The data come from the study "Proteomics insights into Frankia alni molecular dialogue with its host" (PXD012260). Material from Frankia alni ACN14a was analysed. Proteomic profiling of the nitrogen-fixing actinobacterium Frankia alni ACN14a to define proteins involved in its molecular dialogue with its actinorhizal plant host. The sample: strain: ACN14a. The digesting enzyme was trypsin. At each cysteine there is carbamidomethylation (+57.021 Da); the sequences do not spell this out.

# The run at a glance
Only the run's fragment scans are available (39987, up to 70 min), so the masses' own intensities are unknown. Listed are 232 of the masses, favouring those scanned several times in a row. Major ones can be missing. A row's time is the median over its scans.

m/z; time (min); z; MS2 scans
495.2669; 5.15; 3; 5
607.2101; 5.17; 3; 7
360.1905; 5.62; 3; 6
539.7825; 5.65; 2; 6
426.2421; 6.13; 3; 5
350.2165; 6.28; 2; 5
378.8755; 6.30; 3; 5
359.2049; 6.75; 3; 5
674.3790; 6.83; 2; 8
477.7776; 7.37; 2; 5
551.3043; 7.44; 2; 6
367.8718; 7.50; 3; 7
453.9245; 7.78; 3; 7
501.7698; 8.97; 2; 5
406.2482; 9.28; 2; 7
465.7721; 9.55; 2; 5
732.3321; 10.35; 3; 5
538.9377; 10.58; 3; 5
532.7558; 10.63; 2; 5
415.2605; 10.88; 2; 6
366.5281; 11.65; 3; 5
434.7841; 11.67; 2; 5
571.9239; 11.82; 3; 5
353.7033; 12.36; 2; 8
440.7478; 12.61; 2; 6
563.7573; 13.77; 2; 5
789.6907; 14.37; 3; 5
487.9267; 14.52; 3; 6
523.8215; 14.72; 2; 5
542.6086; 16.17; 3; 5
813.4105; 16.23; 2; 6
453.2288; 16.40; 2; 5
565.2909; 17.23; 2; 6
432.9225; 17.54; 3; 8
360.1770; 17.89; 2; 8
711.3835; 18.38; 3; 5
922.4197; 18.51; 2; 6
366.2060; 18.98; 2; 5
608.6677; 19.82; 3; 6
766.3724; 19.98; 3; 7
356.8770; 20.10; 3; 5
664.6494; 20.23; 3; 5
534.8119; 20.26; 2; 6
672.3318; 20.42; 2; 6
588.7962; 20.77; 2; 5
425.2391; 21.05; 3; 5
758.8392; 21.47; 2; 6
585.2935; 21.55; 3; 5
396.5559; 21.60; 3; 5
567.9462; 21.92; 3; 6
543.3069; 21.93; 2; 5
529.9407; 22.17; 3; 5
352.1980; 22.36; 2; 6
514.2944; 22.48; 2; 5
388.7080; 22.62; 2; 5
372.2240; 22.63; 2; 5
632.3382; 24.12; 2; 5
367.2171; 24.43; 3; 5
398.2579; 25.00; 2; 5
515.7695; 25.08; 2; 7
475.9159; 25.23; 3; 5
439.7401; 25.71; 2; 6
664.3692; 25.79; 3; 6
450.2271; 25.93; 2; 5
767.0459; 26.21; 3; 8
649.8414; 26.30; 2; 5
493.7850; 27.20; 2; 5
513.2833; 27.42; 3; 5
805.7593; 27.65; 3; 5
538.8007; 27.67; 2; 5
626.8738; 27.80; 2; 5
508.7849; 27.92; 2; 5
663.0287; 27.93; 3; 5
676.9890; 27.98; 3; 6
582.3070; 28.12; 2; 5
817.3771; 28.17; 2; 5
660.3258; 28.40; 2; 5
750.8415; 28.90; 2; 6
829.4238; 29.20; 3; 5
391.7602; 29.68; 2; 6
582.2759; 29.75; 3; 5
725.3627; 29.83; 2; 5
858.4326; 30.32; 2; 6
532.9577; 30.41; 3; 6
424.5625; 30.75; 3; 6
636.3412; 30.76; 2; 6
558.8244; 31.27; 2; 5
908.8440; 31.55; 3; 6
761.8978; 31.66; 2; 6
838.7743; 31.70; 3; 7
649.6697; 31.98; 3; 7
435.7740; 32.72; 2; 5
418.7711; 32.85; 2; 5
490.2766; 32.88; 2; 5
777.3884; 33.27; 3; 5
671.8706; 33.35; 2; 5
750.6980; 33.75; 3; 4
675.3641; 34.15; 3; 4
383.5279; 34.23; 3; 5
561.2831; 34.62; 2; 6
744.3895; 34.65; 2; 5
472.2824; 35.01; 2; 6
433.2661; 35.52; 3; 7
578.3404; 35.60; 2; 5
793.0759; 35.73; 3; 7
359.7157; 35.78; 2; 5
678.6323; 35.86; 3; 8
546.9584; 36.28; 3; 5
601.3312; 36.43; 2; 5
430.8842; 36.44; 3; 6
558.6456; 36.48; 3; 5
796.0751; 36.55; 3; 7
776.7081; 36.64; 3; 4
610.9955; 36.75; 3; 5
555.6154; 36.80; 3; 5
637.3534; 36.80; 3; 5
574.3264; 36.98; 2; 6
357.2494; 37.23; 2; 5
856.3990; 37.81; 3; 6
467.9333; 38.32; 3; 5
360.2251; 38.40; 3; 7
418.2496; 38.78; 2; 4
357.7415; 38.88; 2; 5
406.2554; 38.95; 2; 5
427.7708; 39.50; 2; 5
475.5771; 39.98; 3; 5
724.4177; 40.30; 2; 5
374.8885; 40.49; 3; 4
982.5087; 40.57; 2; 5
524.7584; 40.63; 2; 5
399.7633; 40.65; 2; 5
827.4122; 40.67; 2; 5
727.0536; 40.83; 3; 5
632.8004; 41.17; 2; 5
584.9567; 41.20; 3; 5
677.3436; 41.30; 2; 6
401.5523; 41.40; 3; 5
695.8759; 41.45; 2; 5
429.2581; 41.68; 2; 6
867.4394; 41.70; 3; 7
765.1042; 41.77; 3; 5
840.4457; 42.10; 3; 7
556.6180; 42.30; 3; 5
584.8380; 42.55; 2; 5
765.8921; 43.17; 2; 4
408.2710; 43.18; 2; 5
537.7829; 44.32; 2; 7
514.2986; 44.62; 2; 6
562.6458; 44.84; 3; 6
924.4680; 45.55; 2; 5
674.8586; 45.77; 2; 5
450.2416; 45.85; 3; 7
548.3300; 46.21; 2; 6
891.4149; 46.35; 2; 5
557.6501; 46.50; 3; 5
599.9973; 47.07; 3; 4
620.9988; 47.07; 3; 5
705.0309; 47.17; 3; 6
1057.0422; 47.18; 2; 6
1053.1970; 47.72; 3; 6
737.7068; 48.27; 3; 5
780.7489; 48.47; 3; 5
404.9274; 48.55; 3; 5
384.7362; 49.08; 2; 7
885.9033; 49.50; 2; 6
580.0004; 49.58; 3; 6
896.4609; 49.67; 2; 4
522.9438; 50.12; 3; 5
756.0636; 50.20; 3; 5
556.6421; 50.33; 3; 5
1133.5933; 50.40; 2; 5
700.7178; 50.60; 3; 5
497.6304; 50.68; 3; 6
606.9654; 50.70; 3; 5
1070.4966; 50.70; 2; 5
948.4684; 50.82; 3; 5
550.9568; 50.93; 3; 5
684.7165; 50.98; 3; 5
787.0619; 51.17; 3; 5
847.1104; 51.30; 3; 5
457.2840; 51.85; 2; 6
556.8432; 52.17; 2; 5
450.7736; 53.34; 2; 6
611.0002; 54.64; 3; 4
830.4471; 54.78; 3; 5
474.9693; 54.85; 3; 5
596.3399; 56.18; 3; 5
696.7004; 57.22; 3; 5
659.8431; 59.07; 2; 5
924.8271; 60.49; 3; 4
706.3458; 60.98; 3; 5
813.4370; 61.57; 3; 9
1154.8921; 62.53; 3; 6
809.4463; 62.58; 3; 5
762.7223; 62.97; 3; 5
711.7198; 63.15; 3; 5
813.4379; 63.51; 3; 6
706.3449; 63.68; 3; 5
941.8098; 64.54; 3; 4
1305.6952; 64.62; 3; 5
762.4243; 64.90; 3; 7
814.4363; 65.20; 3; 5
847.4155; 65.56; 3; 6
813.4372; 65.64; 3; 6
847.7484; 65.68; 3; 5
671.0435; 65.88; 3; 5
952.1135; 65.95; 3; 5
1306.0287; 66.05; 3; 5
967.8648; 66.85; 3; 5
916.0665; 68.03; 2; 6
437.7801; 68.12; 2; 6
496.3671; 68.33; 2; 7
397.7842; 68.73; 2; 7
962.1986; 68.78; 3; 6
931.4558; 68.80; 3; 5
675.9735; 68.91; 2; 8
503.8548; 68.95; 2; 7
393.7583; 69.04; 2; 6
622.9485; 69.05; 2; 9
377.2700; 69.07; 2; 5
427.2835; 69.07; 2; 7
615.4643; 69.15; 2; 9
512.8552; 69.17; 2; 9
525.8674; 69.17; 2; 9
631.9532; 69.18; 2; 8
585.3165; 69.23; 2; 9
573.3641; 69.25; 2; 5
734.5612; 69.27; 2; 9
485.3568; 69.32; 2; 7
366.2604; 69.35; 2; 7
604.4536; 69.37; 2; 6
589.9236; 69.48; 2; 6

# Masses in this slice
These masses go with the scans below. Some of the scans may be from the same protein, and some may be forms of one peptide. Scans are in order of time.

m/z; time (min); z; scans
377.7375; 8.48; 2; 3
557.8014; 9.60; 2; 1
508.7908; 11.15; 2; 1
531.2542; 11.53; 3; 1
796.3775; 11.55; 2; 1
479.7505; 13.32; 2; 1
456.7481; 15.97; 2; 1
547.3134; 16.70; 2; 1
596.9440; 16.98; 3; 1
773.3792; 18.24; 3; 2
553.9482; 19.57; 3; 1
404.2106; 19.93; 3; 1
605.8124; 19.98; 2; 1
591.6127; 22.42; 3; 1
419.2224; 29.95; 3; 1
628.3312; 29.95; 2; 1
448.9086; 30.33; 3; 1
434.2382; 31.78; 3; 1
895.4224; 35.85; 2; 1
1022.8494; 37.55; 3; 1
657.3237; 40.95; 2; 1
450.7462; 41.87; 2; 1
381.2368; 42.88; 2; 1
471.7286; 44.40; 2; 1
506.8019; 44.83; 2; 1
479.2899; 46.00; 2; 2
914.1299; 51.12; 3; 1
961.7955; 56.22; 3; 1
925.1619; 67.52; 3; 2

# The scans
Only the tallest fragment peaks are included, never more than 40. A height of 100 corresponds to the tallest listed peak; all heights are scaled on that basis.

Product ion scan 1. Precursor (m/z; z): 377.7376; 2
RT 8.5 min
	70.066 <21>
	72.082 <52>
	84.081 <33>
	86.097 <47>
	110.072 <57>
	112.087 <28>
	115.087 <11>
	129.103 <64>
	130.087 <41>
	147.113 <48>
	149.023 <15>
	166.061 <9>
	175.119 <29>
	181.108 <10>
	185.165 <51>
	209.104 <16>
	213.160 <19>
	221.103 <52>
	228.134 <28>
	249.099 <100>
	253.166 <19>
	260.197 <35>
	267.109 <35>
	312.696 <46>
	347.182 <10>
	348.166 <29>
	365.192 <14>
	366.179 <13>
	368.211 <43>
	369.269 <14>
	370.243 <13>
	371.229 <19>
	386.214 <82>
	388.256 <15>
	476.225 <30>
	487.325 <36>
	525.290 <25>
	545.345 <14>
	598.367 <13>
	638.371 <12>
Proposed peptide: RGIPGVR
Chance of being right: 0.35
Alternative assignments: VLRPGGR (0.10)
More than one peptide fits the precursor and some of the fragments.
Marked peaks (top candidate): 175.119 -> y1, 598.367 -> y6, 70.066 -> Imm-P, 72.082 -> Imm-V, 86.097 -> Imm-L/I, 112.087 -> Imm-R-17

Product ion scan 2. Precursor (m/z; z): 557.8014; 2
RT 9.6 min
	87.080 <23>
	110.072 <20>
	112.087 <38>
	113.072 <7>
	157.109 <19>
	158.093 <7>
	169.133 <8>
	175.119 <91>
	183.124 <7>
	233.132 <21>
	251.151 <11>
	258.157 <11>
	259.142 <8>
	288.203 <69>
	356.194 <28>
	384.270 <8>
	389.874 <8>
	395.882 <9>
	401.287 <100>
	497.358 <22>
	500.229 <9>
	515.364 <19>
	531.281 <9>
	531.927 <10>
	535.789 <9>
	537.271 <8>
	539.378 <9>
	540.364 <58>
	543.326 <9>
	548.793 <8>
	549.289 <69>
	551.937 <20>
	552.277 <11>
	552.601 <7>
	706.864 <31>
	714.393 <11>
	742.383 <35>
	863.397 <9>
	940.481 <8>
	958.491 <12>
Proposed peptide: RATGGEAVPTR
Chance of being right: 0.85
Marked peaks: 175.119 -> y1, 543.326 -> y5, 958.491 -> y10, 742.383 -> b8, 940.481 -> b10, 157.109 -> y1-18, 158.093 -> y1-17, 258.157 -> y2-18, 259.142 -> y2-17, 356.194 -> y3-17, 548.793 -> precursor-18(2+), 549.289 -> precursor-17(2+), 112.087 -> Imm-R-17

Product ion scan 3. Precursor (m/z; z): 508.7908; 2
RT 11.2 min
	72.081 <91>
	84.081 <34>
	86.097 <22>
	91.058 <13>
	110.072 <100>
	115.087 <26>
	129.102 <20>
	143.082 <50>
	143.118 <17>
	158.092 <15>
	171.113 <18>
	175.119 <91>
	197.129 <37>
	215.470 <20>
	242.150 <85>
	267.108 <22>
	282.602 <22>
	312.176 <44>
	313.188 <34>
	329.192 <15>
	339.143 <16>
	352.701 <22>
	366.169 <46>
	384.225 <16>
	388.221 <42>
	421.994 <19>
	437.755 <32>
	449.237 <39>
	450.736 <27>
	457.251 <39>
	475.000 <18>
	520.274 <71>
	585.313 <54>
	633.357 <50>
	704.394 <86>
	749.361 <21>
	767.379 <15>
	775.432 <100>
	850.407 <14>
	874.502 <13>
Proposed peptide: AAVAALAHHR
Chance of being right: 0.99
Marked peaks: 175.119 -> y1, 312.176 -> y2, 449.237 -> y3, 520.274 -> y4, 633.357 -> y5, 704.394 -> y6, 352.701 -> y6(2+), 775.432 -> y7, 388.221 -> y7(2+), 874.502 -> y8, 437.755 -> y8(2+), 143.082 -> b2, 242.150 -> b3, 313.188 -> b4, 384.225 -> b5, 158.092 -> y1-17, 115.087 -> a2, 143.118 -> AV-28 internal, 171.113 -> AV internal, 72.081 -> Imm-V, 86.097 -> Imm-L/I, 110.072 -> Imm-H

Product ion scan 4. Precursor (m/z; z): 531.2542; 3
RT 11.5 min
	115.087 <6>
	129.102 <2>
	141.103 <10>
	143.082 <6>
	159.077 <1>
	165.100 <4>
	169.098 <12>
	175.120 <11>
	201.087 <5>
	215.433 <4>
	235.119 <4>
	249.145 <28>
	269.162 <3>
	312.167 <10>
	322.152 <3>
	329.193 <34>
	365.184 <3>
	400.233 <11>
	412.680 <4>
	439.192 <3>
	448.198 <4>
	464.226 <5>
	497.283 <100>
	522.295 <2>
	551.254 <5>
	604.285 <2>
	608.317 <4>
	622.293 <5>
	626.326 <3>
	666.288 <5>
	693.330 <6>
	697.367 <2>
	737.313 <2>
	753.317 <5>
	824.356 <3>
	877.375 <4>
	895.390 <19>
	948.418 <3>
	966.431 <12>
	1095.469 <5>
Proposed peptide: AASPHSAASDAEPAPGR
Chance of being right: 0.99
Marked peaks: 175.120 -> y1, 329.193 -> y3, 165.100 -> y3(2+), 400.233 -> y4, 497.283 -> y5, 249.145 -> y5(2+), 626.326 -> y6, 697.367 -> y7, 143.082 -> b2, 464.226 -> b5, 551.254 -> b6, 622.293 -> b7, 693.330 -> b8, 895.390 -> b10, 448.198 -> b10(2+), 966.431 -> b11, 1095.469 -> b12, 312.167 -> y3-17, 608.317 -> y6-18, 604.285 -> b7-18, 877.375 -> b10-18, 439.192 -> b10-18(2+), 948.418 -> b11-18, 115.087 -> a2, 141.103 -> PA-28 internal, 159.077 -> AS internal, 169.098 -> PA internal, 201.087 -> AE internal, 235.119 -> PH internal, 322.152 -> SPH internal

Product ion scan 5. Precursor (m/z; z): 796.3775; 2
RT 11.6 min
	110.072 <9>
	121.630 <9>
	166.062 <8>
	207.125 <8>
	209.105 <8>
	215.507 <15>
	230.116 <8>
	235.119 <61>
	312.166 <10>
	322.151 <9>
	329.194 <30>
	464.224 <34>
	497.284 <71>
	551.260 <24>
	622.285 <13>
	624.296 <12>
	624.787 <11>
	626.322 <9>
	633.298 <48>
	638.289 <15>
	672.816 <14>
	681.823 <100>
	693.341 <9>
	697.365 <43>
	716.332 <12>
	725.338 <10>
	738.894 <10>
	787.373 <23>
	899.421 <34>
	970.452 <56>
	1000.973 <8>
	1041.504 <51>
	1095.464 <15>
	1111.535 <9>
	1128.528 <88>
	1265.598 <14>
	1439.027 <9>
Same neutral mass as scan 4, in a different charge state and at about the same time. The peaks in common include that scan's b6, b7, b8, b12, y3, y5, y6 and y7.
Proposed peptide: AASPHSAASDAEPAPGR
Chance of being right: 0.99
Marked peaks: 329.194 -> y3, 497.284 -> y5, 626.322 -> y6, 697.365 -> y7, 899.421 -> y9, 970.452 -> y10, 1041.504 -> y11, 1128.528 -> y12, 1265.598 -> y13, 633.298 -> y13(2+), 681.823 -> y14(2+), 725.338 -> y15(2+), 230.116 -> b3, 464.224 -> b5, 551.260 -> b6, 622.285 -> b7, 693.341 -> b8, 1095.464 -> b12, 312.166 -> y3-17, 624.296 -> y13-18(2+), 624.787 -> y13-17(2+), 672.816 -> y14-18(2+), 716.332 -> y15-18(2+), 787.373 -> precursor-18(2+), 207.125 -> PH-28 internal, 235.119 -> PH internal, 322.151 -> SPH internal, 110.072 -> Imm-H

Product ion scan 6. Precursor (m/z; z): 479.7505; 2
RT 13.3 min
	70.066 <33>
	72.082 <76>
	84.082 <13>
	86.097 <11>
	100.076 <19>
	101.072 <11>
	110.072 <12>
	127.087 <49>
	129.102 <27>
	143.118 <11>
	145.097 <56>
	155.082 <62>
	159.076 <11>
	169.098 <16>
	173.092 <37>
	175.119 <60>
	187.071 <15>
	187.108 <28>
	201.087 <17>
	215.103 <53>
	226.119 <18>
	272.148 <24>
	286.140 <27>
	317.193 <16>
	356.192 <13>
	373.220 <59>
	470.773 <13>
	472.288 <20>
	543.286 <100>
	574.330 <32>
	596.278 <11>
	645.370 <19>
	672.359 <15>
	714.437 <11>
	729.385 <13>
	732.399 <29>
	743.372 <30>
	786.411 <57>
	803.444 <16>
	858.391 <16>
Proposed peptide: ATGGEAVPTR
Chance of being right: 0.99
Marked peaks: 175.119 -> y1, 373.220 -> y3, 472.288 -> y4, 729.385 -> y7, 786.411 -> y8, 173.092 -> b2, 356.192 -> y3-17, 155.082 -> b2-18, 145.097 -> a2, 159.076 -> TG internal, 187.071 -> GE internal, 201.087 -> EA internal, 70.066 -> Imm-P, 72.082 -> Imm-V
Another precursor seems to contribute: VDAEPEAAR, charge 2, m/z 479.24; its peaks: 215.103 -> b2, 286.140 -> b3, 317.193 -> y3, 543.286 -> y5, 743.372 -> y7, 858.391 -> y8

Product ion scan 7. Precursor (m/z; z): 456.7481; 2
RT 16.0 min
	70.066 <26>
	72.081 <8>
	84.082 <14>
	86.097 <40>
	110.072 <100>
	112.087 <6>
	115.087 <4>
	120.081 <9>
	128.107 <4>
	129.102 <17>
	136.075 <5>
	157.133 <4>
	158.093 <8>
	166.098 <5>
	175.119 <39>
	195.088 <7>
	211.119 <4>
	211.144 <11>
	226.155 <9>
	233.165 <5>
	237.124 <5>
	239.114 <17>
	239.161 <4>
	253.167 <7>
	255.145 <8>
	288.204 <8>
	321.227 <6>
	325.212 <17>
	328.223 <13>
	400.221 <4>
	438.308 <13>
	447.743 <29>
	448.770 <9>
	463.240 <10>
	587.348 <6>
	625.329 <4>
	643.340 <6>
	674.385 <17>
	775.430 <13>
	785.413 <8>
Proposed peptide: HTSGLLER
Chance of being right: 0.99
Marked peaks: 175.119 -> y1, 587.348 -> y5, 674.385 -> y6, 775.430 -> y7, 239.114 -> b2, 158.093 -> y1-17, 400.221 -> y3-17, 211.119 -> a2, 447.743 -> precursor-18(2+), 86.097 -> Imm-L/I, 110.072 -> Imm-H, 112.087 -> Imm-R-17

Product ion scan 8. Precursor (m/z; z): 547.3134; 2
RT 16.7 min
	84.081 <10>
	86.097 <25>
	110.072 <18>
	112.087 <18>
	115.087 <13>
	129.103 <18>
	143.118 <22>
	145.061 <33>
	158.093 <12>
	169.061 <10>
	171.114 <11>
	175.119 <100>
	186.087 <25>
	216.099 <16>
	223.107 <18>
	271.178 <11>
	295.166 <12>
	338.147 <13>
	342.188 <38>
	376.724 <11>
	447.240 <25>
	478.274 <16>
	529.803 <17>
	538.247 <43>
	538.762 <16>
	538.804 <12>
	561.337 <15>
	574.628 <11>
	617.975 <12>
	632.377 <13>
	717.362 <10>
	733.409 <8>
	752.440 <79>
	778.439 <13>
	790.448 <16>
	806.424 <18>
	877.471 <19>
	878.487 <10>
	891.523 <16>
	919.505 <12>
Proposed peptide: GQRPGPGGVLR
Chance of being right: 0.90
Marked peaks: 175.119 -> y1, 752.440 -> y8, 376.724 -> y8(2+), 186.087 -> b2, 342.188 -> b3, 806.424 -> b9, 919.505 -> b10, 271.178 -> y2-17, 891.523 -> y9-17, 169.061 -> b2-17, 158.093 -> a2, 538.804 -> precursor-17(2+), 86.097 -> Imm-L/I, 112.087 -> Imm-R-17

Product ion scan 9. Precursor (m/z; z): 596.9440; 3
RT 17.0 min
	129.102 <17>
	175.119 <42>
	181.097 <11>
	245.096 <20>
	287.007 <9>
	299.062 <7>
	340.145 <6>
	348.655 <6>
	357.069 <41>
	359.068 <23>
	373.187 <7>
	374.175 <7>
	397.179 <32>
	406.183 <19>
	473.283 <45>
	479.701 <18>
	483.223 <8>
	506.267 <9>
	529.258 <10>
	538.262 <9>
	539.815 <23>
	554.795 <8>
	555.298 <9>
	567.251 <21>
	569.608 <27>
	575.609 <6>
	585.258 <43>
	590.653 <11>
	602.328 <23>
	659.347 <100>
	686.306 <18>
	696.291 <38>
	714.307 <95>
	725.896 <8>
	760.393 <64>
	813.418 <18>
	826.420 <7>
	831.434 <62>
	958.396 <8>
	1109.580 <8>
Proposed peptide: ESRPDEPM(ox)ATGEAQVR
Chance of being right: 0.99
Marked peaks: 175.119 -> y1, 473.283 -> y4, 602.328 -> y5, 659.347 -> y6, 760.393 -> y7, 831.434 -> y8, 538.262 -> y10(2+), 373.187 -> b3, 585.258 -> b5, 714.307 -> b6, 406.183 -> b7(2+), 958.396 -> b8, 479.701 -> b8(2+), 813.418 -> y8-18, 506.267 -> y10-64(2+), 529.258 -> y10-18(2+), 567.251 -> b5-18, 696.291 -> b6-18, 348.655 -> b6-18(2+), 397.179 -> b7-18(2+), 686.306 -> a6, 575.609 -> precursor-64(3+), 245.096 -> PM(ox) internal

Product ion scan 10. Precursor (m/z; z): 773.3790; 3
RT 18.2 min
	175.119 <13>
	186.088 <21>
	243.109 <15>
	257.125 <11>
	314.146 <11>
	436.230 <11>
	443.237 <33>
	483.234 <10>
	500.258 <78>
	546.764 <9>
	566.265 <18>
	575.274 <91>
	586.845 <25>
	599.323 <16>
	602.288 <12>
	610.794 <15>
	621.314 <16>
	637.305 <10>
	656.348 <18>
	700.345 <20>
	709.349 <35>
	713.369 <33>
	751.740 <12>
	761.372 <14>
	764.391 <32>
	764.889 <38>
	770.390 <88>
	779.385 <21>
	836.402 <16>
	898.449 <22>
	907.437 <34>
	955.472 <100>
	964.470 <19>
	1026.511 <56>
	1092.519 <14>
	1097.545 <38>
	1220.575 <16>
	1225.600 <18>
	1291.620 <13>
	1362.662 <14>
Proposed peptide: HGLGAGQSAGAGQGAAAGQGGGVGPGGGR selected as M+1
Chance of being right: 0.90
Marked peaks: 175.119 -> y1, 443.237 -> y5, 500.258 -> y6, 599.323 -> y7, 656.348 -> y8, 713.369 -> y9, 770.390 -> y10, 898.449 -> y11, 955.472 -> y12, 1026.511 -> y13, 1097.545 -> y14, 1225.600 -> y16, 436.230 -> b5, 621.314 -> b7, 779.385 -> b9, 836.402 -> b10, 907.437 -> b11, 964.470 -> b12, 1092.519 -> b13, 546.764 -> b13(2+), 575.274 -> b14(2+), 1220.575 -> b15, 610.794 -> b15(2+), 1291.620 -> b16, 1362.662 -> b17, 483.234 -> y6-17, 761.372 -> b9-18, 566.265 -> b14-18(2+), 637.305 -> b16-18(2+), 186.088 -> GQ internal, 243.109 -> GQG internal, 257.125 -> AGQ internal, 314.146 -> GAGQ internal

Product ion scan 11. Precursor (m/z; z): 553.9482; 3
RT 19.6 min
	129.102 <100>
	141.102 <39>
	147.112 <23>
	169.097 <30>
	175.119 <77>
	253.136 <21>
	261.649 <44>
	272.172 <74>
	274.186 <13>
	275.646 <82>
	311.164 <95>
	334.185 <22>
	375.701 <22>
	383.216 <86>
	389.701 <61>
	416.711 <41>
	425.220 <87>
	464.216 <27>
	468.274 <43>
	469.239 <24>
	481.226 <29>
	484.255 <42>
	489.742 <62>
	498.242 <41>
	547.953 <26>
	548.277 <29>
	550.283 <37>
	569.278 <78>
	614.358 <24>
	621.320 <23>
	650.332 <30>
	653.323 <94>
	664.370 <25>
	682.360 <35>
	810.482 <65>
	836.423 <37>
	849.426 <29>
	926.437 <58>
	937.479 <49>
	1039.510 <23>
Proposed peptide: QRQHALDELADHAR
Chance of being right: 0.99
Marked peaks: 175.119 -> y1, 383.216 -> y3, 498.242 -> y4, 569.278 -> y5, 682.360 -> y6, 926.437 -> y8, 1039.510 -> y9, 550.283 -> b4, 275.646 -> b4(2+), 621.320 -> b5, 311.164 -> b5(2+), 849.426 -> b7, 425.220 -> b7(2+), 489.742 -> b8(2+), 416.711 -> b7-17(2+), 481.226 -> b8-17(2+), 548.277 -> precursor-17(3+)

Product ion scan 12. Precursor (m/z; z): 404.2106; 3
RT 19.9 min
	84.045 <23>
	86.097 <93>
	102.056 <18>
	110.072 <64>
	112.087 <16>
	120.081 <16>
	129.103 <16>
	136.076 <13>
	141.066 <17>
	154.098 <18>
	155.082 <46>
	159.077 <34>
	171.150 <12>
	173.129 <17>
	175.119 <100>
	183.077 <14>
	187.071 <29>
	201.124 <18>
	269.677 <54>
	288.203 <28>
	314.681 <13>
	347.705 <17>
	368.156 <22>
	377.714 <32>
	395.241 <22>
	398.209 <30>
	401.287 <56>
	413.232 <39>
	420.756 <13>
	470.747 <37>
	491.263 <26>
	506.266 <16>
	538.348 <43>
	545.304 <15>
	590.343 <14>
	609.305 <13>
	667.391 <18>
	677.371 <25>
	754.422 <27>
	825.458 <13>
Proposed peptide: QAADASEHLIR
Chance of being right: 0.99
Marked peaks: 175.119 -> y1, 288.203 -> y2, 401.287 -> y3, 538.348 -> y4, 269.677 -> y4(2+), 667.391 -> y5, 754.422 -> y6, 377.714 -> y6(2+), 825.458 -> y7, 413.232 -> y7(2+), 470.747 -> y8(2+), 506.266 -> y9(2+), 183.077 -> b2-17, 368.156 -> b4-18, 398.209 -> precursor-18(3+), 141.066 -> AS-18 internal, 159.077 -> AS internal, 187.071 -> AD internal, 84.045 -> Imm-E-18, 86.097 -> Imm-L/I, 102.056 -> Imm-E, 110.072 -> Imm-H, 112.087 -> Imm-R-17

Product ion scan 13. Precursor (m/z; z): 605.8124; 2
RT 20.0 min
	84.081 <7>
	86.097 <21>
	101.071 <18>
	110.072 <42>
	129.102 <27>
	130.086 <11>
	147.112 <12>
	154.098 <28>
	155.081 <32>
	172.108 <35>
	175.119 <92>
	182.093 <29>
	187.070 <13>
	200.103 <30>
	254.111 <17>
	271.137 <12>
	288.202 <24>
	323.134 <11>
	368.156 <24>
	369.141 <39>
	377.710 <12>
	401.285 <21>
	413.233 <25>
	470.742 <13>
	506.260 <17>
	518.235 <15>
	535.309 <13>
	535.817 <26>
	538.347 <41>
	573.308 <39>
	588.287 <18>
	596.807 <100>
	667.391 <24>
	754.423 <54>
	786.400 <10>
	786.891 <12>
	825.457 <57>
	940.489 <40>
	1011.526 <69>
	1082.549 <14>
The same neutral mass as scan 12, in a different charge state and at about the same time. Recurring here: scan 12's y4, y5, y6, y6(2+), y7, y7(2+), y8(2+) and y9(2+).
Proposed peptide: QAADASEHLIR
Chance of being right: 0.99
Marked peaks: 175.119 -> y1, 288.202 -> y2, 401.285 -> y3, 538.347 -> y4, 667.391 -> y5, 754.423 -> y6, 377.710 -> y6(2+), 825.457 -> y7, 413.233 -> y7(2+), 940.489 -> y8, 470.742 -> y8(2+), 1011.526 -> y9, 506.260 -> y9(2+), 1082.549 -> y10, 200.103 -> b2, 271.137 -> b3, 182.093 -> b2-18, 254.111 -> b3-17, 368.156 -> b4-18, 369.141 -> b4-17, 101.071 -> a1, 172.108 -> a2, 596.807 -> precursor-18(2+), 187.070 -> AD internal, 86.097 -> Imm-L/I, 110.072 -> Imm-H

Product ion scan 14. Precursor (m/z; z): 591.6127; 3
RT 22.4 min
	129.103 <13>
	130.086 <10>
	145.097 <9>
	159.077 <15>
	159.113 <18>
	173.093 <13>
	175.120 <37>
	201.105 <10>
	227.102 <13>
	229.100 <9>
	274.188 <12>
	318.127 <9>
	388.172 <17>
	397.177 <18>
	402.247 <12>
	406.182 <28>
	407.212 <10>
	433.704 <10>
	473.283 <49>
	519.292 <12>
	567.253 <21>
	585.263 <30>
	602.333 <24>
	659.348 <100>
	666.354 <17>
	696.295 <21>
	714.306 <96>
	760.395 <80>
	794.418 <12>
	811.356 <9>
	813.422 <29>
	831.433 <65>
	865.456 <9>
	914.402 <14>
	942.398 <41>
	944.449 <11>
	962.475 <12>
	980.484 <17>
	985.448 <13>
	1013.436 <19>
Against scan 9, the neutral mass is about 15.99 Da lighter. Recurring here: that scan's b5, b6, b7(2+), y1, y4, y6, y7 and y8. Shifted by that mass: that scan's b8 to 942.398.
Proposed peptide: ESRPDEPMATGEAQVR
Chance of being right: 0.99
Marked peaks: 175.120 -> y1, 274.188 -> y2, 402.247 -> y3, 473.283 -> y4, 659.348 -> y6, 760.395 -> y7, 831.433 -> y8, 962.475 -> y9, 585.263 -> b5, 714.306 -> b6, 811.356 -> b7, 406.182 -> b7(2+), 942.398 -> b8, 1013.436 -> b9, 813.422 -> y8-18, 407.212 -> y8-18(2+), 567.253 -> b5-18, 696.295 -> b6-18, 397.177 -> b7-18(2+), 914.402 -> a8, 985.448 -> a9, 145.097 -> AT-28 internal, 159.077 -> TG internal, 173.093 -> AT internal, 201.105 -> PM-28 internal, 227.102 -> EP internal, 229.100 -> PM internal
Another precursor seems to contribute: TTDAQFAATTR, charge 2, m/z 591.79; its peaks: 318.127 -> b3, 519.292 -> y5, 666.354 -> y6, 794.418 -> y7, 865.456 -> y8, 980.484 -> y9

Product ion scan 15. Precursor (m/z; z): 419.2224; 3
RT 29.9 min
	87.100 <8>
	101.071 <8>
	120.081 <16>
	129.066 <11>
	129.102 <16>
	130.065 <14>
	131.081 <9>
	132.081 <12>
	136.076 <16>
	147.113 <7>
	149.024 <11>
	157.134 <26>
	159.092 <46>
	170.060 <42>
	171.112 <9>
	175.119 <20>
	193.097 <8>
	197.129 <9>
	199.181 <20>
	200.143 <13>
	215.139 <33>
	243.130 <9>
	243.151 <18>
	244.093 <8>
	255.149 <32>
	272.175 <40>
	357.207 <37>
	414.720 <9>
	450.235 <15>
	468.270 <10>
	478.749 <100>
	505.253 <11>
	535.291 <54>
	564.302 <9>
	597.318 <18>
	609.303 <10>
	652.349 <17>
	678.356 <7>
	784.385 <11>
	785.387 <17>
Proposed peptide: WLGADVEGRPR
Chance of being right: 0.99
Marked peaks: 175.119 -> y1, 272.175 -> y2, 243.151 -> y4(2+), 357.207 -> y6(2+), 414.720 -> y7(2+), 450.235 -> y8(2+), 478.749 -> y9(2+), 535.291 -> y10(2+), 468.270 -> y4-17, 101.071 -> GA-28 internal, 129.066 -> GA internal, 171.112 -> LG internal, 244.093 -> GAD internal, 159.092 -> Imm-W

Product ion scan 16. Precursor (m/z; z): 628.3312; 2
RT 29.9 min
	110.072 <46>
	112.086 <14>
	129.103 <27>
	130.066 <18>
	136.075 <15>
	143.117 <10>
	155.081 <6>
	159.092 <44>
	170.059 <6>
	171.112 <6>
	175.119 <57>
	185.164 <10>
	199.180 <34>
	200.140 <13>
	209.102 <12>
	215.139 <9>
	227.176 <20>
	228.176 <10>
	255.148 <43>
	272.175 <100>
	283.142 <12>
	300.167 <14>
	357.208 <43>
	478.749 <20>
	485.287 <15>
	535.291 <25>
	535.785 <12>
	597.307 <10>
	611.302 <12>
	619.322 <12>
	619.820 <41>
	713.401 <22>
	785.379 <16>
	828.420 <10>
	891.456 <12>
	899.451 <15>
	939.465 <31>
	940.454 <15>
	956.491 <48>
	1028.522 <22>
Same neutral mass as scan 15, in a different charge state and at about the same time. The peaks in common include that scan's y1, y2, y6(2+), y9(2+) and y10(2+).
Proposed peptide: WLGADVEGRPR
Chance of being right: 0.99
Marked peaks: 175.119 -> y1, 272.175 -> y2, 485.287 -> y4, 713.401 -> y6, 357.208 -> y6(2+), 828.420 -> y7, 956.491 -> y9, 478.749 -> y9(2+), 535.291 -> y10(2+), 300.167 -> b2, 255.148 -> y2-17, 597.307 -> y5-17, 939.465 -> y9-17, 619.322 -> precursor-18(2+), 619.820 -> precursor-17(2+), 143.117 -> LG-28 internal, 171.112 -> LG internal, 112.086 -> Imm-R-17, 159.092 -> Imm-W

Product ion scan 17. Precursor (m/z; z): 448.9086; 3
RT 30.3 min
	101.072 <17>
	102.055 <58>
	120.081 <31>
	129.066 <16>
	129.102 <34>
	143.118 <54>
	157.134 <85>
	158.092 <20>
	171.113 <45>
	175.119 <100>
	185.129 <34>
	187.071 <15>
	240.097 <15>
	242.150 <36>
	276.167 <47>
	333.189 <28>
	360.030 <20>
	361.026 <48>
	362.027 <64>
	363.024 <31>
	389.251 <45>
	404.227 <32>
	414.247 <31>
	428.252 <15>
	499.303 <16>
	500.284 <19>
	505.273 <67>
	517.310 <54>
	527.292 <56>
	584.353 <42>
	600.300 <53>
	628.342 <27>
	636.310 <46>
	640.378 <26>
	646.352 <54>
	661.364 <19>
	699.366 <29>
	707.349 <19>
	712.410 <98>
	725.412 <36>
Proposed peptide: KGEIDGVEQLTR
Chance of being right: 0.99
Marked peaks: 175.119 -> y1, 276.167 -> y2, 389.251 -> y3, 517.310 -> y4, 646.352 -> y5, 428.252 -> b4, 600.300 -> b6, 699.366 -> b7, 158.092 -> y1-17, 499.303 -> y4-18, 500.284 -> y4-17, 628.342 -> y5-18, 101.072 -> Imm-Q, 102.055 -> Imm-E
Another precursor seems to contribute: ALGAGLAAPR, charge 2, m/z 448.77; its peaks: 185.129 -> b2, 242.150 -> b3, 414.247 -> y4, 584.353 -> y6, 712.410 -> y8

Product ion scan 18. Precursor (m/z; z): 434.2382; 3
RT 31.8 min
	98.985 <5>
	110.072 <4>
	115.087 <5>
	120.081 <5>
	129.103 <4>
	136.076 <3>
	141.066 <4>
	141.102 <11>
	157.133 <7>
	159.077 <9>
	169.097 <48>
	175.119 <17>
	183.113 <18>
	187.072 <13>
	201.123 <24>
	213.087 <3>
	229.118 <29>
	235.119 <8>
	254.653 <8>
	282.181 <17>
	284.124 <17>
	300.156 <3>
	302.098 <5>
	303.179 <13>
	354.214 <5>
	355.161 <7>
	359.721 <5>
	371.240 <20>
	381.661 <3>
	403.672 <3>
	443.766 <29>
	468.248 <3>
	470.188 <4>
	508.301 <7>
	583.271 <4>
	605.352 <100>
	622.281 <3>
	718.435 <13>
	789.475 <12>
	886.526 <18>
Proposed peptide: LDADPALPHPVR
Chance of being right: 0.99
Marked peaks: 175.119 -> y1, 371.240 -> y3, 508.301 -> y4, 254.653 -> y4(2+), 605.352 -> y5, 303.179 -> y5(2+), 718.435 -> y6, 359.721 -> y6(2+), 789.475 -> y7, 886.526 -> y8, 443.766 -> y8(2+), 229.118 -> b2, 300.156 -> b3, 583.271 -> b6, 354.214 -> y3-17, 201.123 -> a2, 141.102 -> PA-28 internal, 159.077 -> DA-28 internal, 169.097 -> PA internal, 187.072 -> DA internal, 213.087 -> DP internal, 235.119 -> PH internal, 282.181 -> PAL internal, 284.124 -> ADP internal, 302.098 -> DAD internal, 355.161 -> ADPA internal, 110.072 -> Imm-H

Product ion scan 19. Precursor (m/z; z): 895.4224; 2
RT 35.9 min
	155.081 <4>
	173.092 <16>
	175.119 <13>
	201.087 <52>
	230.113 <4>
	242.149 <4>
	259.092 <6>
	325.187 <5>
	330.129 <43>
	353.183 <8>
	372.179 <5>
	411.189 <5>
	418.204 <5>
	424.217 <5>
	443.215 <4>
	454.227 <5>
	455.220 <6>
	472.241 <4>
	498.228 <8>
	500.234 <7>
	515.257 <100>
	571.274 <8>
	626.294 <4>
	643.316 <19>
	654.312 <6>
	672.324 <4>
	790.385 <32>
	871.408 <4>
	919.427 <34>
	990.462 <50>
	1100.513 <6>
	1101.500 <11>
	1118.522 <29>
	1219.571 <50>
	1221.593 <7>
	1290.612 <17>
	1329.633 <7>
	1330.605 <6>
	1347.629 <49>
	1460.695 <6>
Proposed peptide: AEELGATQAEFQPGGER
Chance of being right: 0.99
Marked peaks: 175.119 -> y1, 418.204 -> y4, 515.257 -> y5, 643.316 -> y6, 790.385 -> y7, 919.427 -> y8, 990.462 -> y9, 1118.522 -> y10, 1219.571 -> y11, 1290.612 -> y12, 1347.629 -> y13, 201.087 -> b2, 330.129 -> b3, 443.215 -> b4, 500.234 -> b5, 571.274 -> b6, 672.324 -> b7, 871.408 -> b9, 498.228 -> y5-17, 626.294 -> y6-17, 1100.513 -> y10-18, 1101.500 -> y10-17, 1330.605 -> y13-17, 654.312 -> b7-18, 173.092 -> a2, 472.241 -> a5, 155.081 -> PG internal, 230.113 -> TQ internal, 242.149 -> LGA internal, 259.092 -> EE internal, 372.179 -> EEL internal

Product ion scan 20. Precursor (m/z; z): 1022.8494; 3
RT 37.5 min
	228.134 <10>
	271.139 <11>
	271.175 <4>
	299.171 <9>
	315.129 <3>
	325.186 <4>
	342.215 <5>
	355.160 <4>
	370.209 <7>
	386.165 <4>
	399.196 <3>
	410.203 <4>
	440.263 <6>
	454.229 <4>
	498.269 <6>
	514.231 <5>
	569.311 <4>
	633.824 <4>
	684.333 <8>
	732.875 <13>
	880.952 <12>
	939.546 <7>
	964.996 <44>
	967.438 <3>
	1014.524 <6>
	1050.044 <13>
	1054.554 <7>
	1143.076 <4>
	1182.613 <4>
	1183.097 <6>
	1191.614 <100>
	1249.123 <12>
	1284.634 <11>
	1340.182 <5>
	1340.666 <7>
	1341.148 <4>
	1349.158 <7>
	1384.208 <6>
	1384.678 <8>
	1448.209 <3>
Proposed peptide: AVGAAQADPGEAVPAPAQPTPDDEITRPPAR selected as M+1
Chance of being right: 0.99
Marked peaks: 440.263 -> y4, 939.546 -> y8, 1054.554 -> y9, 633.824 -> y11(2+), 732.875 -> y13(2+), 880.952 -> y16(2+), 964.996 -> y18(2+), 1014.524 -> y19(2+), 1050.044 -> y20(2+), 1143.076 -> y22(2+), 1191.614 -> y23(2+), 1249.123 -> y24(2+), 1284.634 -> y25(2+), 1384.208 -> y27(2+), 1448.209 -> y29(2+), 228.134 -> b3, 299.171 -> b4, 370.209 -> b5, 498.269 -> b6, 569.311 -> b7, 684.333 -> b8, 967.438 -> b11, 1182.613 -> y23-18(2+), 1183.097 -> y23-17(2+), 1384.678 -> b16-18, 271.175 -> a4, 342.215 -> a5, 271.139 -> AAQ internal, 315.129 -> QAD internal, 355.160 -> PGEA internal, 386.165 -> AQAD internal, 454.229 -> PGEAV internal

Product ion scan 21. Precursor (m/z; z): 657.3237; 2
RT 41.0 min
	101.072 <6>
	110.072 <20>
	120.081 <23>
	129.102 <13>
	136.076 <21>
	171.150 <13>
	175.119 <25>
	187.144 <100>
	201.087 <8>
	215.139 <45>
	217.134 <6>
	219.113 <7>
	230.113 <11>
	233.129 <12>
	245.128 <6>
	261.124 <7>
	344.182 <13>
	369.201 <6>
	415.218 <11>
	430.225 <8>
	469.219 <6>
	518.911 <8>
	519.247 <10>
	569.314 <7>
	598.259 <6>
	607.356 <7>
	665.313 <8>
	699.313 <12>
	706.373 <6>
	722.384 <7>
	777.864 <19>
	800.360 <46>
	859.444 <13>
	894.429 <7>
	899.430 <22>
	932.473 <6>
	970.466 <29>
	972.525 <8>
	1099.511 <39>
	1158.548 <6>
Proposed peptide: TLEAVTTEMYR
Chance of being right: 0.99
Marked peaks: 175.119 -> y1, 469.219 -> y3, 699.313 -> y5, 800.360 -> y6, 899.430 -> y7, 970.466 -> y8, 1099.511 -> y9, 215.139 -> b2, 344.182 -> b3, 415.218 -> b4, 187.144 -> a2, 201.087 -> EA internal, 136.076 -> Imm-Y
Another precursor seems to contribute: FPYYLQTYGMHSIHGR, charge 3, m/z 657.32; its peaks: 245.128 -> b2, 369.201 -> y3, 569.314 -> y5, 706.373 -> y6, 1158.548 -> y10

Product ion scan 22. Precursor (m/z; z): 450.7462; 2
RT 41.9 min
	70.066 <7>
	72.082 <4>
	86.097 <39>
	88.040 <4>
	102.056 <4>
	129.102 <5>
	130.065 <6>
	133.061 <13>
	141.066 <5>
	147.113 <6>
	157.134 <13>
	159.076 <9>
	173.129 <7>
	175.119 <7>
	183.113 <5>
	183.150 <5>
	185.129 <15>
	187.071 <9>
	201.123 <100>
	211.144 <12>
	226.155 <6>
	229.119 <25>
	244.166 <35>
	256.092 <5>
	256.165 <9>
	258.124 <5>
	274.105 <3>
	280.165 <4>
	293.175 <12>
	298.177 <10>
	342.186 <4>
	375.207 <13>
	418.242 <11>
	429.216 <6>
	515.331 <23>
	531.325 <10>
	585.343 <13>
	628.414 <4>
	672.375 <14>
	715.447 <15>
Proposed peptide: DLSPIMPK
Chance of being right: 0.99
Marked peaks: 147.113 -> y1, 244.166 -> y2, 375.207 -> y3, 585.343 -> y5, 293.175 -> y5(2+), 672.375 -> y6, 229.119 -> b2, 129.102 -> y1-18, 226.155 -> y2-18, 88.040 -> a1, 201.123 -> a2, 183.150 -> PI-28 internal, 211.144 -> PI internal, 280.165 -> LSP-18 internal, 298.177 -> LSP internal, 342.186 -> PIM internal, 429.216 -> SPIM internal, 70.066 -> Imm-P, 86.097 -> Imm-L/I
Another precursor seems to contribute: LAALLGVSR, charge 2, m/z 450.29; its peaks: 175.119 -> y1, 185.129 -> b2, 256.165 -> b3, 418.242 -> y4, 531.325 -> y5, 715.447 -> y7

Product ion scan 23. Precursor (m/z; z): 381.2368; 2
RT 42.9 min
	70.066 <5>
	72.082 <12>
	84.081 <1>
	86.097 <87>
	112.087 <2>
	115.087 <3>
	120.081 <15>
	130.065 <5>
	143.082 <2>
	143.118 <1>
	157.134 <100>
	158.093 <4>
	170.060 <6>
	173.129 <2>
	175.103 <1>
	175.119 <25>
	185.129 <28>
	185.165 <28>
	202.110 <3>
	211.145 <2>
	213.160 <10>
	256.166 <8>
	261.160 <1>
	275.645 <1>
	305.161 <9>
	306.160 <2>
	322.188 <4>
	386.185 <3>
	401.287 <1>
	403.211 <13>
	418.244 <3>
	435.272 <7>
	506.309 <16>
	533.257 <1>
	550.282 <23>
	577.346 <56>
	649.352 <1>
Proposed peptide: AIAALFR
Chance of being right: 0.99
Marked peaks: 175.119 -> y1, 322.188 -> y2, 435.272 -> y3, 506.309 -> y4, 577.346 -> y5, 185.129 -> b2, 256.166 -> b3, 158.093 -> y1-17, 305.161 -> y2-17, 418.244 -> y3-17, 157.134 -> a2, 115.087 -> AA-28 internal, 143.082 -> AA internal, 261.160 -> LF internal, 86.097 -> Imm-L/I, 112.087 -> Imm-R-17, 120.081 -> Imm-F

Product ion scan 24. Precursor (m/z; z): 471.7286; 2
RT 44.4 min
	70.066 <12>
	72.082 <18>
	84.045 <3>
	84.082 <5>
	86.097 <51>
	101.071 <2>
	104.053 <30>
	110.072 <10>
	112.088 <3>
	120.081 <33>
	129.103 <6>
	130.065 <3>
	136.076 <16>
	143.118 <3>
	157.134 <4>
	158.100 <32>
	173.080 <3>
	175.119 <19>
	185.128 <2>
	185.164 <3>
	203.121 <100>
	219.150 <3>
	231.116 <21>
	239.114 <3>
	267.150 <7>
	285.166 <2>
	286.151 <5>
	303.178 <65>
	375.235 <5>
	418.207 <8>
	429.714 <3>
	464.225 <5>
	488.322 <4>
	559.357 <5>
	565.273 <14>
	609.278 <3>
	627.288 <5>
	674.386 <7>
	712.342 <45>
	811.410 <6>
Proposed peptide: MVFFDQR
Chance of being right: 0.99
Marked peaks: 175.119 -> y1, 303.178 -> y2, 418.207 -> y3, 565.273 -> y4, 712.342 -> y5, 811.410 -> y6, 231.116 -> b2, 285.166 -> y2-18, 286.151 -> y2-17, 203.121 -> a2, 72.082 -> Imm-V, 84.045 -> Imm-Q-17, 101.071 -> Imm-Q, 104.053 -> Imm-M, 112.088 -> Imm-R-17, 120.081 -> Imm-F

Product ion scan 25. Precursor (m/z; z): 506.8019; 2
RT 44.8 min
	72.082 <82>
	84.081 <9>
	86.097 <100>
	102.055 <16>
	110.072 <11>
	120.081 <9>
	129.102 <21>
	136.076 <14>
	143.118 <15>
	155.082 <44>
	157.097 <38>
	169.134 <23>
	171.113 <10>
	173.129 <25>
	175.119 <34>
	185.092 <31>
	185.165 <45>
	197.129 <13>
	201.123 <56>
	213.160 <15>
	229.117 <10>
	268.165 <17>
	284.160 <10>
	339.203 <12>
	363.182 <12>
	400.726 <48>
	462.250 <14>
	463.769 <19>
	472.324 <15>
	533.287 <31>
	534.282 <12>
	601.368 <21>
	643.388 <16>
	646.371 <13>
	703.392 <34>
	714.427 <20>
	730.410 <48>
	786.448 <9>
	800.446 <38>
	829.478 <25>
Proposed peptide: VLPGIAVGMR
Chance of being right: 0.99
Marked peaks: 175.119 -> y1, 363.182 -> y3, 462.250 -> y4, 533.287 -> y5, 646.371 -> y6, 703.392 -> y7, 800.446 -> y8, 400.726 -> y8(2+), 213.160 -> b2, 185.165 -> a2, 129.102 -> VG-28 internal, 143.118 -> GI-28 internal, 155.082 -> PG internal, 157.097 -> VG internal, 171.113 -> GI internal, 268.165 -> LPG internal, 339.203 -> PGIA internal, 72.082 -> Imm-V, 86.097 -> Imm-L/I

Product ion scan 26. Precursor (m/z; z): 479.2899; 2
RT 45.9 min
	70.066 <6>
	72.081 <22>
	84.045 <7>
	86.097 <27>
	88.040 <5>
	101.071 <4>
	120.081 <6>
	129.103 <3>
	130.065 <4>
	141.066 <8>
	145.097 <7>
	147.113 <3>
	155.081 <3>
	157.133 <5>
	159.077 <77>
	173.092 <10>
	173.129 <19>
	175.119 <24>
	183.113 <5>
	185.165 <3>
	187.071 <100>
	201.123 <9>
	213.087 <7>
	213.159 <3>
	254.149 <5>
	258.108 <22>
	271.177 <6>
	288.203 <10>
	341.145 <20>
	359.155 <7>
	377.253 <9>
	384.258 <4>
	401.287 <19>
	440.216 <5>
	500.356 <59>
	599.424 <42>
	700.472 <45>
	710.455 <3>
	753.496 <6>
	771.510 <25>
Proposed peptide: DAATVVLLR
Chance of being right: 0.99
Marked peaks: 175.119 -> y1, 288.203 -> y2, 401.287 -> y3, 500.356 -> y4, 599.424 -> y5, 700.472 -> y6, 771.510 -> y7, 187.071 -> b2, 258.108 -> b3, 359.155 -> b4, 271.177 -> y2-17, 384.258 -> y3-17, 753.496 -> y7-18, 377.253 -> y7-18(2+), 341.145 -> b4-18, 440.216 -> b5-18, 88.040 -> a1, 159.077 -> a2, 145.097 -> AT-28 internal, 155.081 -> AT-18 internal, 173.092 -> AT internal, 173.129 -> TV-28 internal, 183.113 -> TV-18 internal, 185.165 -> VL-28 internal, 201.123 -> TV internal, 213.159 -> VL internal, 72.081 -> Imm-V, 86.097 -> Imm-L/I

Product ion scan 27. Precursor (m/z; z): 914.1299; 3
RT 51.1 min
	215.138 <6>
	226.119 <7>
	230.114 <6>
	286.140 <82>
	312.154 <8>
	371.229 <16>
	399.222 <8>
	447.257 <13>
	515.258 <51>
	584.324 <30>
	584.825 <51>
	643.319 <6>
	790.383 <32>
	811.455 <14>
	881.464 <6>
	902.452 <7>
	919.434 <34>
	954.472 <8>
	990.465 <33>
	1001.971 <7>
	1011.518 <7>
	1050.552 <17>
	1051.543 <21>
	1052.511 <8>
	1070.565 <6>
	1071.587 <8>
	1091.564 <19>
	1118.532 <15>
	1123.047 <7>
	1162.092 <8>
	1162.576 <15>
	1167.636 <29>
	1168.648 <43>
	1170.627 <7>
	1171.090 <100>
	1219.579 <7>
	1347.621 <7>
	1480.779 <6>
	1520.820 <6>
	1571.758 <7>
Proposed peptide: VADLPAAVGRAEELGATQAEFQPGGER selected as M+1
Chance of being right: 0.90
Marked peaks: 515.258 -> y5, 643.319 -> y6, 790.383 -> y7, 919.434 -> y8, 990.465 -> y9, 1118.532 -> y10, 1219.579 -> y11, 1347.621 -> y13, 1001.971 -> y19(2+), 1171.090 -> y23(2+), 286.140 -> b3, 399.222 -> b4, 1520.820 -> b16, 1571.758 -> y15-18, 1162.092 -> y23-18(2+), 1162.576 -> y23-17(2+), 902.452 -> b19-17(2+), 371.229 -> a4, 226.119 -> QP internal, 230.114 -> TQ internal

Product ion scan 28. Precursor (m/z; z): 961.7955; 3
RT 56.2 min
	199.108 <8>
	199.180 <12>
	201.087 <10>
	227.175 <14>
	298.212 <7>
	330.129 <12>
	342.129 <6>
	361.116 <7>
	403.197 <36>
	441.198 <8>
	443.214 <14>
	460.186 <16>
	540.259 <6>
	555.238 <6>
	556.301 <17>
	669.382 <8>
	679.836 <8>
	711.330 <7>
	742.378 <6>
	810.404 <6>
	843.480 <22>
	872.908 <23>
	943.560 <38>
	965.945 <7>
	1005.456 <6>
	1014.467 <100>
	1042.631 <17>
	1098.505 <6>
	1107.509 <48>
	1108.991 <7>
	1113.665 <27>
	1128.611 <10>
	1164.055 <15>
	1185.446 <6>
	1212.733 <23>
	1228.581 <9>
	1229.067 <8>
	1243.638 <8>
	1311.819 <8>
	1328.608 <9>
Proposed peptide: LLAEEIWPADAEADDDAVDAALGEARR selected as M+1
Chance of being right: 0.90
Marked peaks: 843.480 -> y8, 1128.611 -> y11, 1243.638 -> y12, 679.836 -> y13(2+), 872.908 -> y17(2+), 965.945 -> y19(2+), 1014.467 -> y20(2+), 1107.509 -> y21(2+), 1164.055 -> y22(2+), 1228.581 -> y23(2+), 1328.608 -> y25(2+), 227.175 -> b2, 298.212 -> b3, 556.301 -> b5, 669.382 -> b6, 1005.456 -> y20-18(2+), 1098.505 -> y21-18(2+), 199.180 -> a2, 201.087 -> AE internal, 330.129 -> AEE internal, 443.214 -> LAEE internal, 555.238 -> PADAEA internal

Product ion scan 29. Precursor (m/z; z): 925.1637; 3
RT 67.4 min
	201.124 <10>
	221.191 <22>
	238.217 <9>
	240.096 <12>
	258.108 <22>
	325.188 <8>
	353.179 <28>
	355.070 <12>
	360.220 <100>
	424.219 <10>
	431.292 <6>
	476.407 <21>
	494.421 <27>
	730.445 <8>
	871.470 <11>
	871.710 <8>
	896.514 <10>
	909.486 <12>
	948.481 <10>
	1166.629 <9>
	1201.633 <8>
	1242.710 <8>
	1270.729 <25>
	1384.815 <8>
Proposed peptide: no confident match

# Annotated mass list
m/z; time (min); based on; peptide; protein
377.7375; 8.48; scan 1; RGIPGVR (only a guess); -
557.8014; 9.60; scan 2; RATGGEAVPTR; Uncharacterized protein (Q0RSA8)
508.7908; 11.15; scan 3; AAVAALAHHR; Uncharacterized protein (Q0RSY8)
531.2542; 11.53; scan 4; AASPHSAASDAEPAPGR; Uncharacterized protein (Q0RSA8)
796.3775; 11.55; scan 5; AASPHSAASDAEPAPGR; Uncharacterized protein (Q0RSA8)
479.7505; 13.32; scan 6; ATGGEAVPTR; Uncharacterized protein (Q0RSA8)
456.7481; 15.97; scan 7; HTSGLLER; AB hydrolase-1 domain-containing protein (Q0RRM7)
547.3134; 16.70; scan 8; GQRPGPGGVLR; Uncharacterized protein (Q0RSA8)
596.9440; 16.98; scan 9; ESRPDEPM(ox)ATGEAQVR; Uncharacterized protein (Q0RSA8)
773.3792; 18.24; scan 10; HGLGAGQSAGAGQGAAAGQGGGVGPGGGR selected as M+1; DNA-directed DNA polymerase (Q0RT17)
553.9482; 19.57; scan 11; QRQHALDELADHAR; Uncharacterized protein (Q0RSY8)
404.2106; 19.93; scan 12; QAADASEHLIR; Uncharacterized protein (Q0RSY8)
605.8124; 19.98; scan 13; QAADASEHLIR; Uncharacterized protein (Q0RSY8)
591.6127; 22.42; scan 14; ESRPDEPMATGEAQVR; Uncharacterized protein (Q0RSA8)
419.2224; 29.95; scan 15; WLGADVEGRPR; Uncharacterized protein (Q0RSA8)
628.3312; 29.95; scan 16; WLGADVEGRPR; Uncharacterized protein (Q0RSA8)
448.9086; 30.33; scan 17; KGEIDGVEQLTR; nucS
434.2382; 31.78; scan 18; LDADPALPHPVR; nucS
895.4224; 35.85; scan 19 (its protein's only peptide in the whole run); AEELGATQAEFQPGGER; VOC domain-containing protein (Q0RSV6) (rests on one peptide)
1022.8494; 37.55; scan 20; AVGAAQADPGEAVPAPAQPTPDDEITRPPAR selected as M+1; Uncharacterized protein (Q0RSA8)
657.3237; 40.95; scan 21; TLEAVTTEMYR; Uncharacterized protein (Q0RSA8)
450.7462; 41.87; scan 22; DLSPIMPK; Nudix hydrolase domain-containing protein (Q0RBK8)
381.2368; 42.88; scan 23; AIAALFR; Uncharacterized protein (Q0RSA8)
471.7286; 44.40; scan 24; MVFFDQR; AB hydrolase-1 domain-containing protein (Q0RRM7)
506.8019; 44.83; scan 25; VLPGIAVGMR; AB hydrolase-1 domain-containing protein (Q0RRM7)
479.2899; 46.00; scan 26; DAATVVLLR; Nudix hydrolase domain-containing protein (Q0RBK8)
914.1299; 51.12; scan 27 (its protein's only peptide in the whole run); VADLPAAVGRAEELGATQAEFQPGGER selected as M+1; VOC domain-containing protein (Q0RSV6) (rests on one peptide)
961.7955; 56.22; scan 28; LLAEEIWPADAEADDDAVDAALGEARR selected as M+1; Uncharacterized protein (Q0RSA8)
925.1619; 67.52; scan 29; unknown; -

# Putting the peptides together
- Scans 2, 4, 5, 6, 8, 9, 14, 15, 16, 20, 21, 23 and 28: 10 peptides of Uncharacterized protein (FRAAL0890, Q0RSA8). These scans cover residues 79-89, 224-234, 951-957, 1007-1037, 1103-1119, 1402-1417, 1456-1493 and 1622-1632 of its 1665 residues.
- Scans 3, 11, 12 and 13: 3 peptides of Uncharacterized protein (FRAAL0642, Q0RSY8). These scans cover residues 44-54 and 75-98 of its 127 residues.
- Scans 7, 24 and 25: 3 peptides of AB hydrolase-1 domain-containing protein (FRAAL1126, Q0RRM7). These scans cover residues 90-96 and 189-206 of its 380 residues.
- Scans 17 and 18: 2 peptides of Endonuclease NucS (nucS, Q0RDC6). These scans cover residues 151-162 and 167-178 of its 220 residues.
- Scans 19 and 27: 2 peptides of VOC domain-containing protein (FRAAL0674, Q0RSV6). These scans cover residues 106-132 of its 158 residues.
- Scans 22 and 26: 2 peptides of Nudix hydrolase domain-containing protein (FRAAL6553, Q0RBK8). These scans cover residues 3-11 and 241-248 of its 294 residues.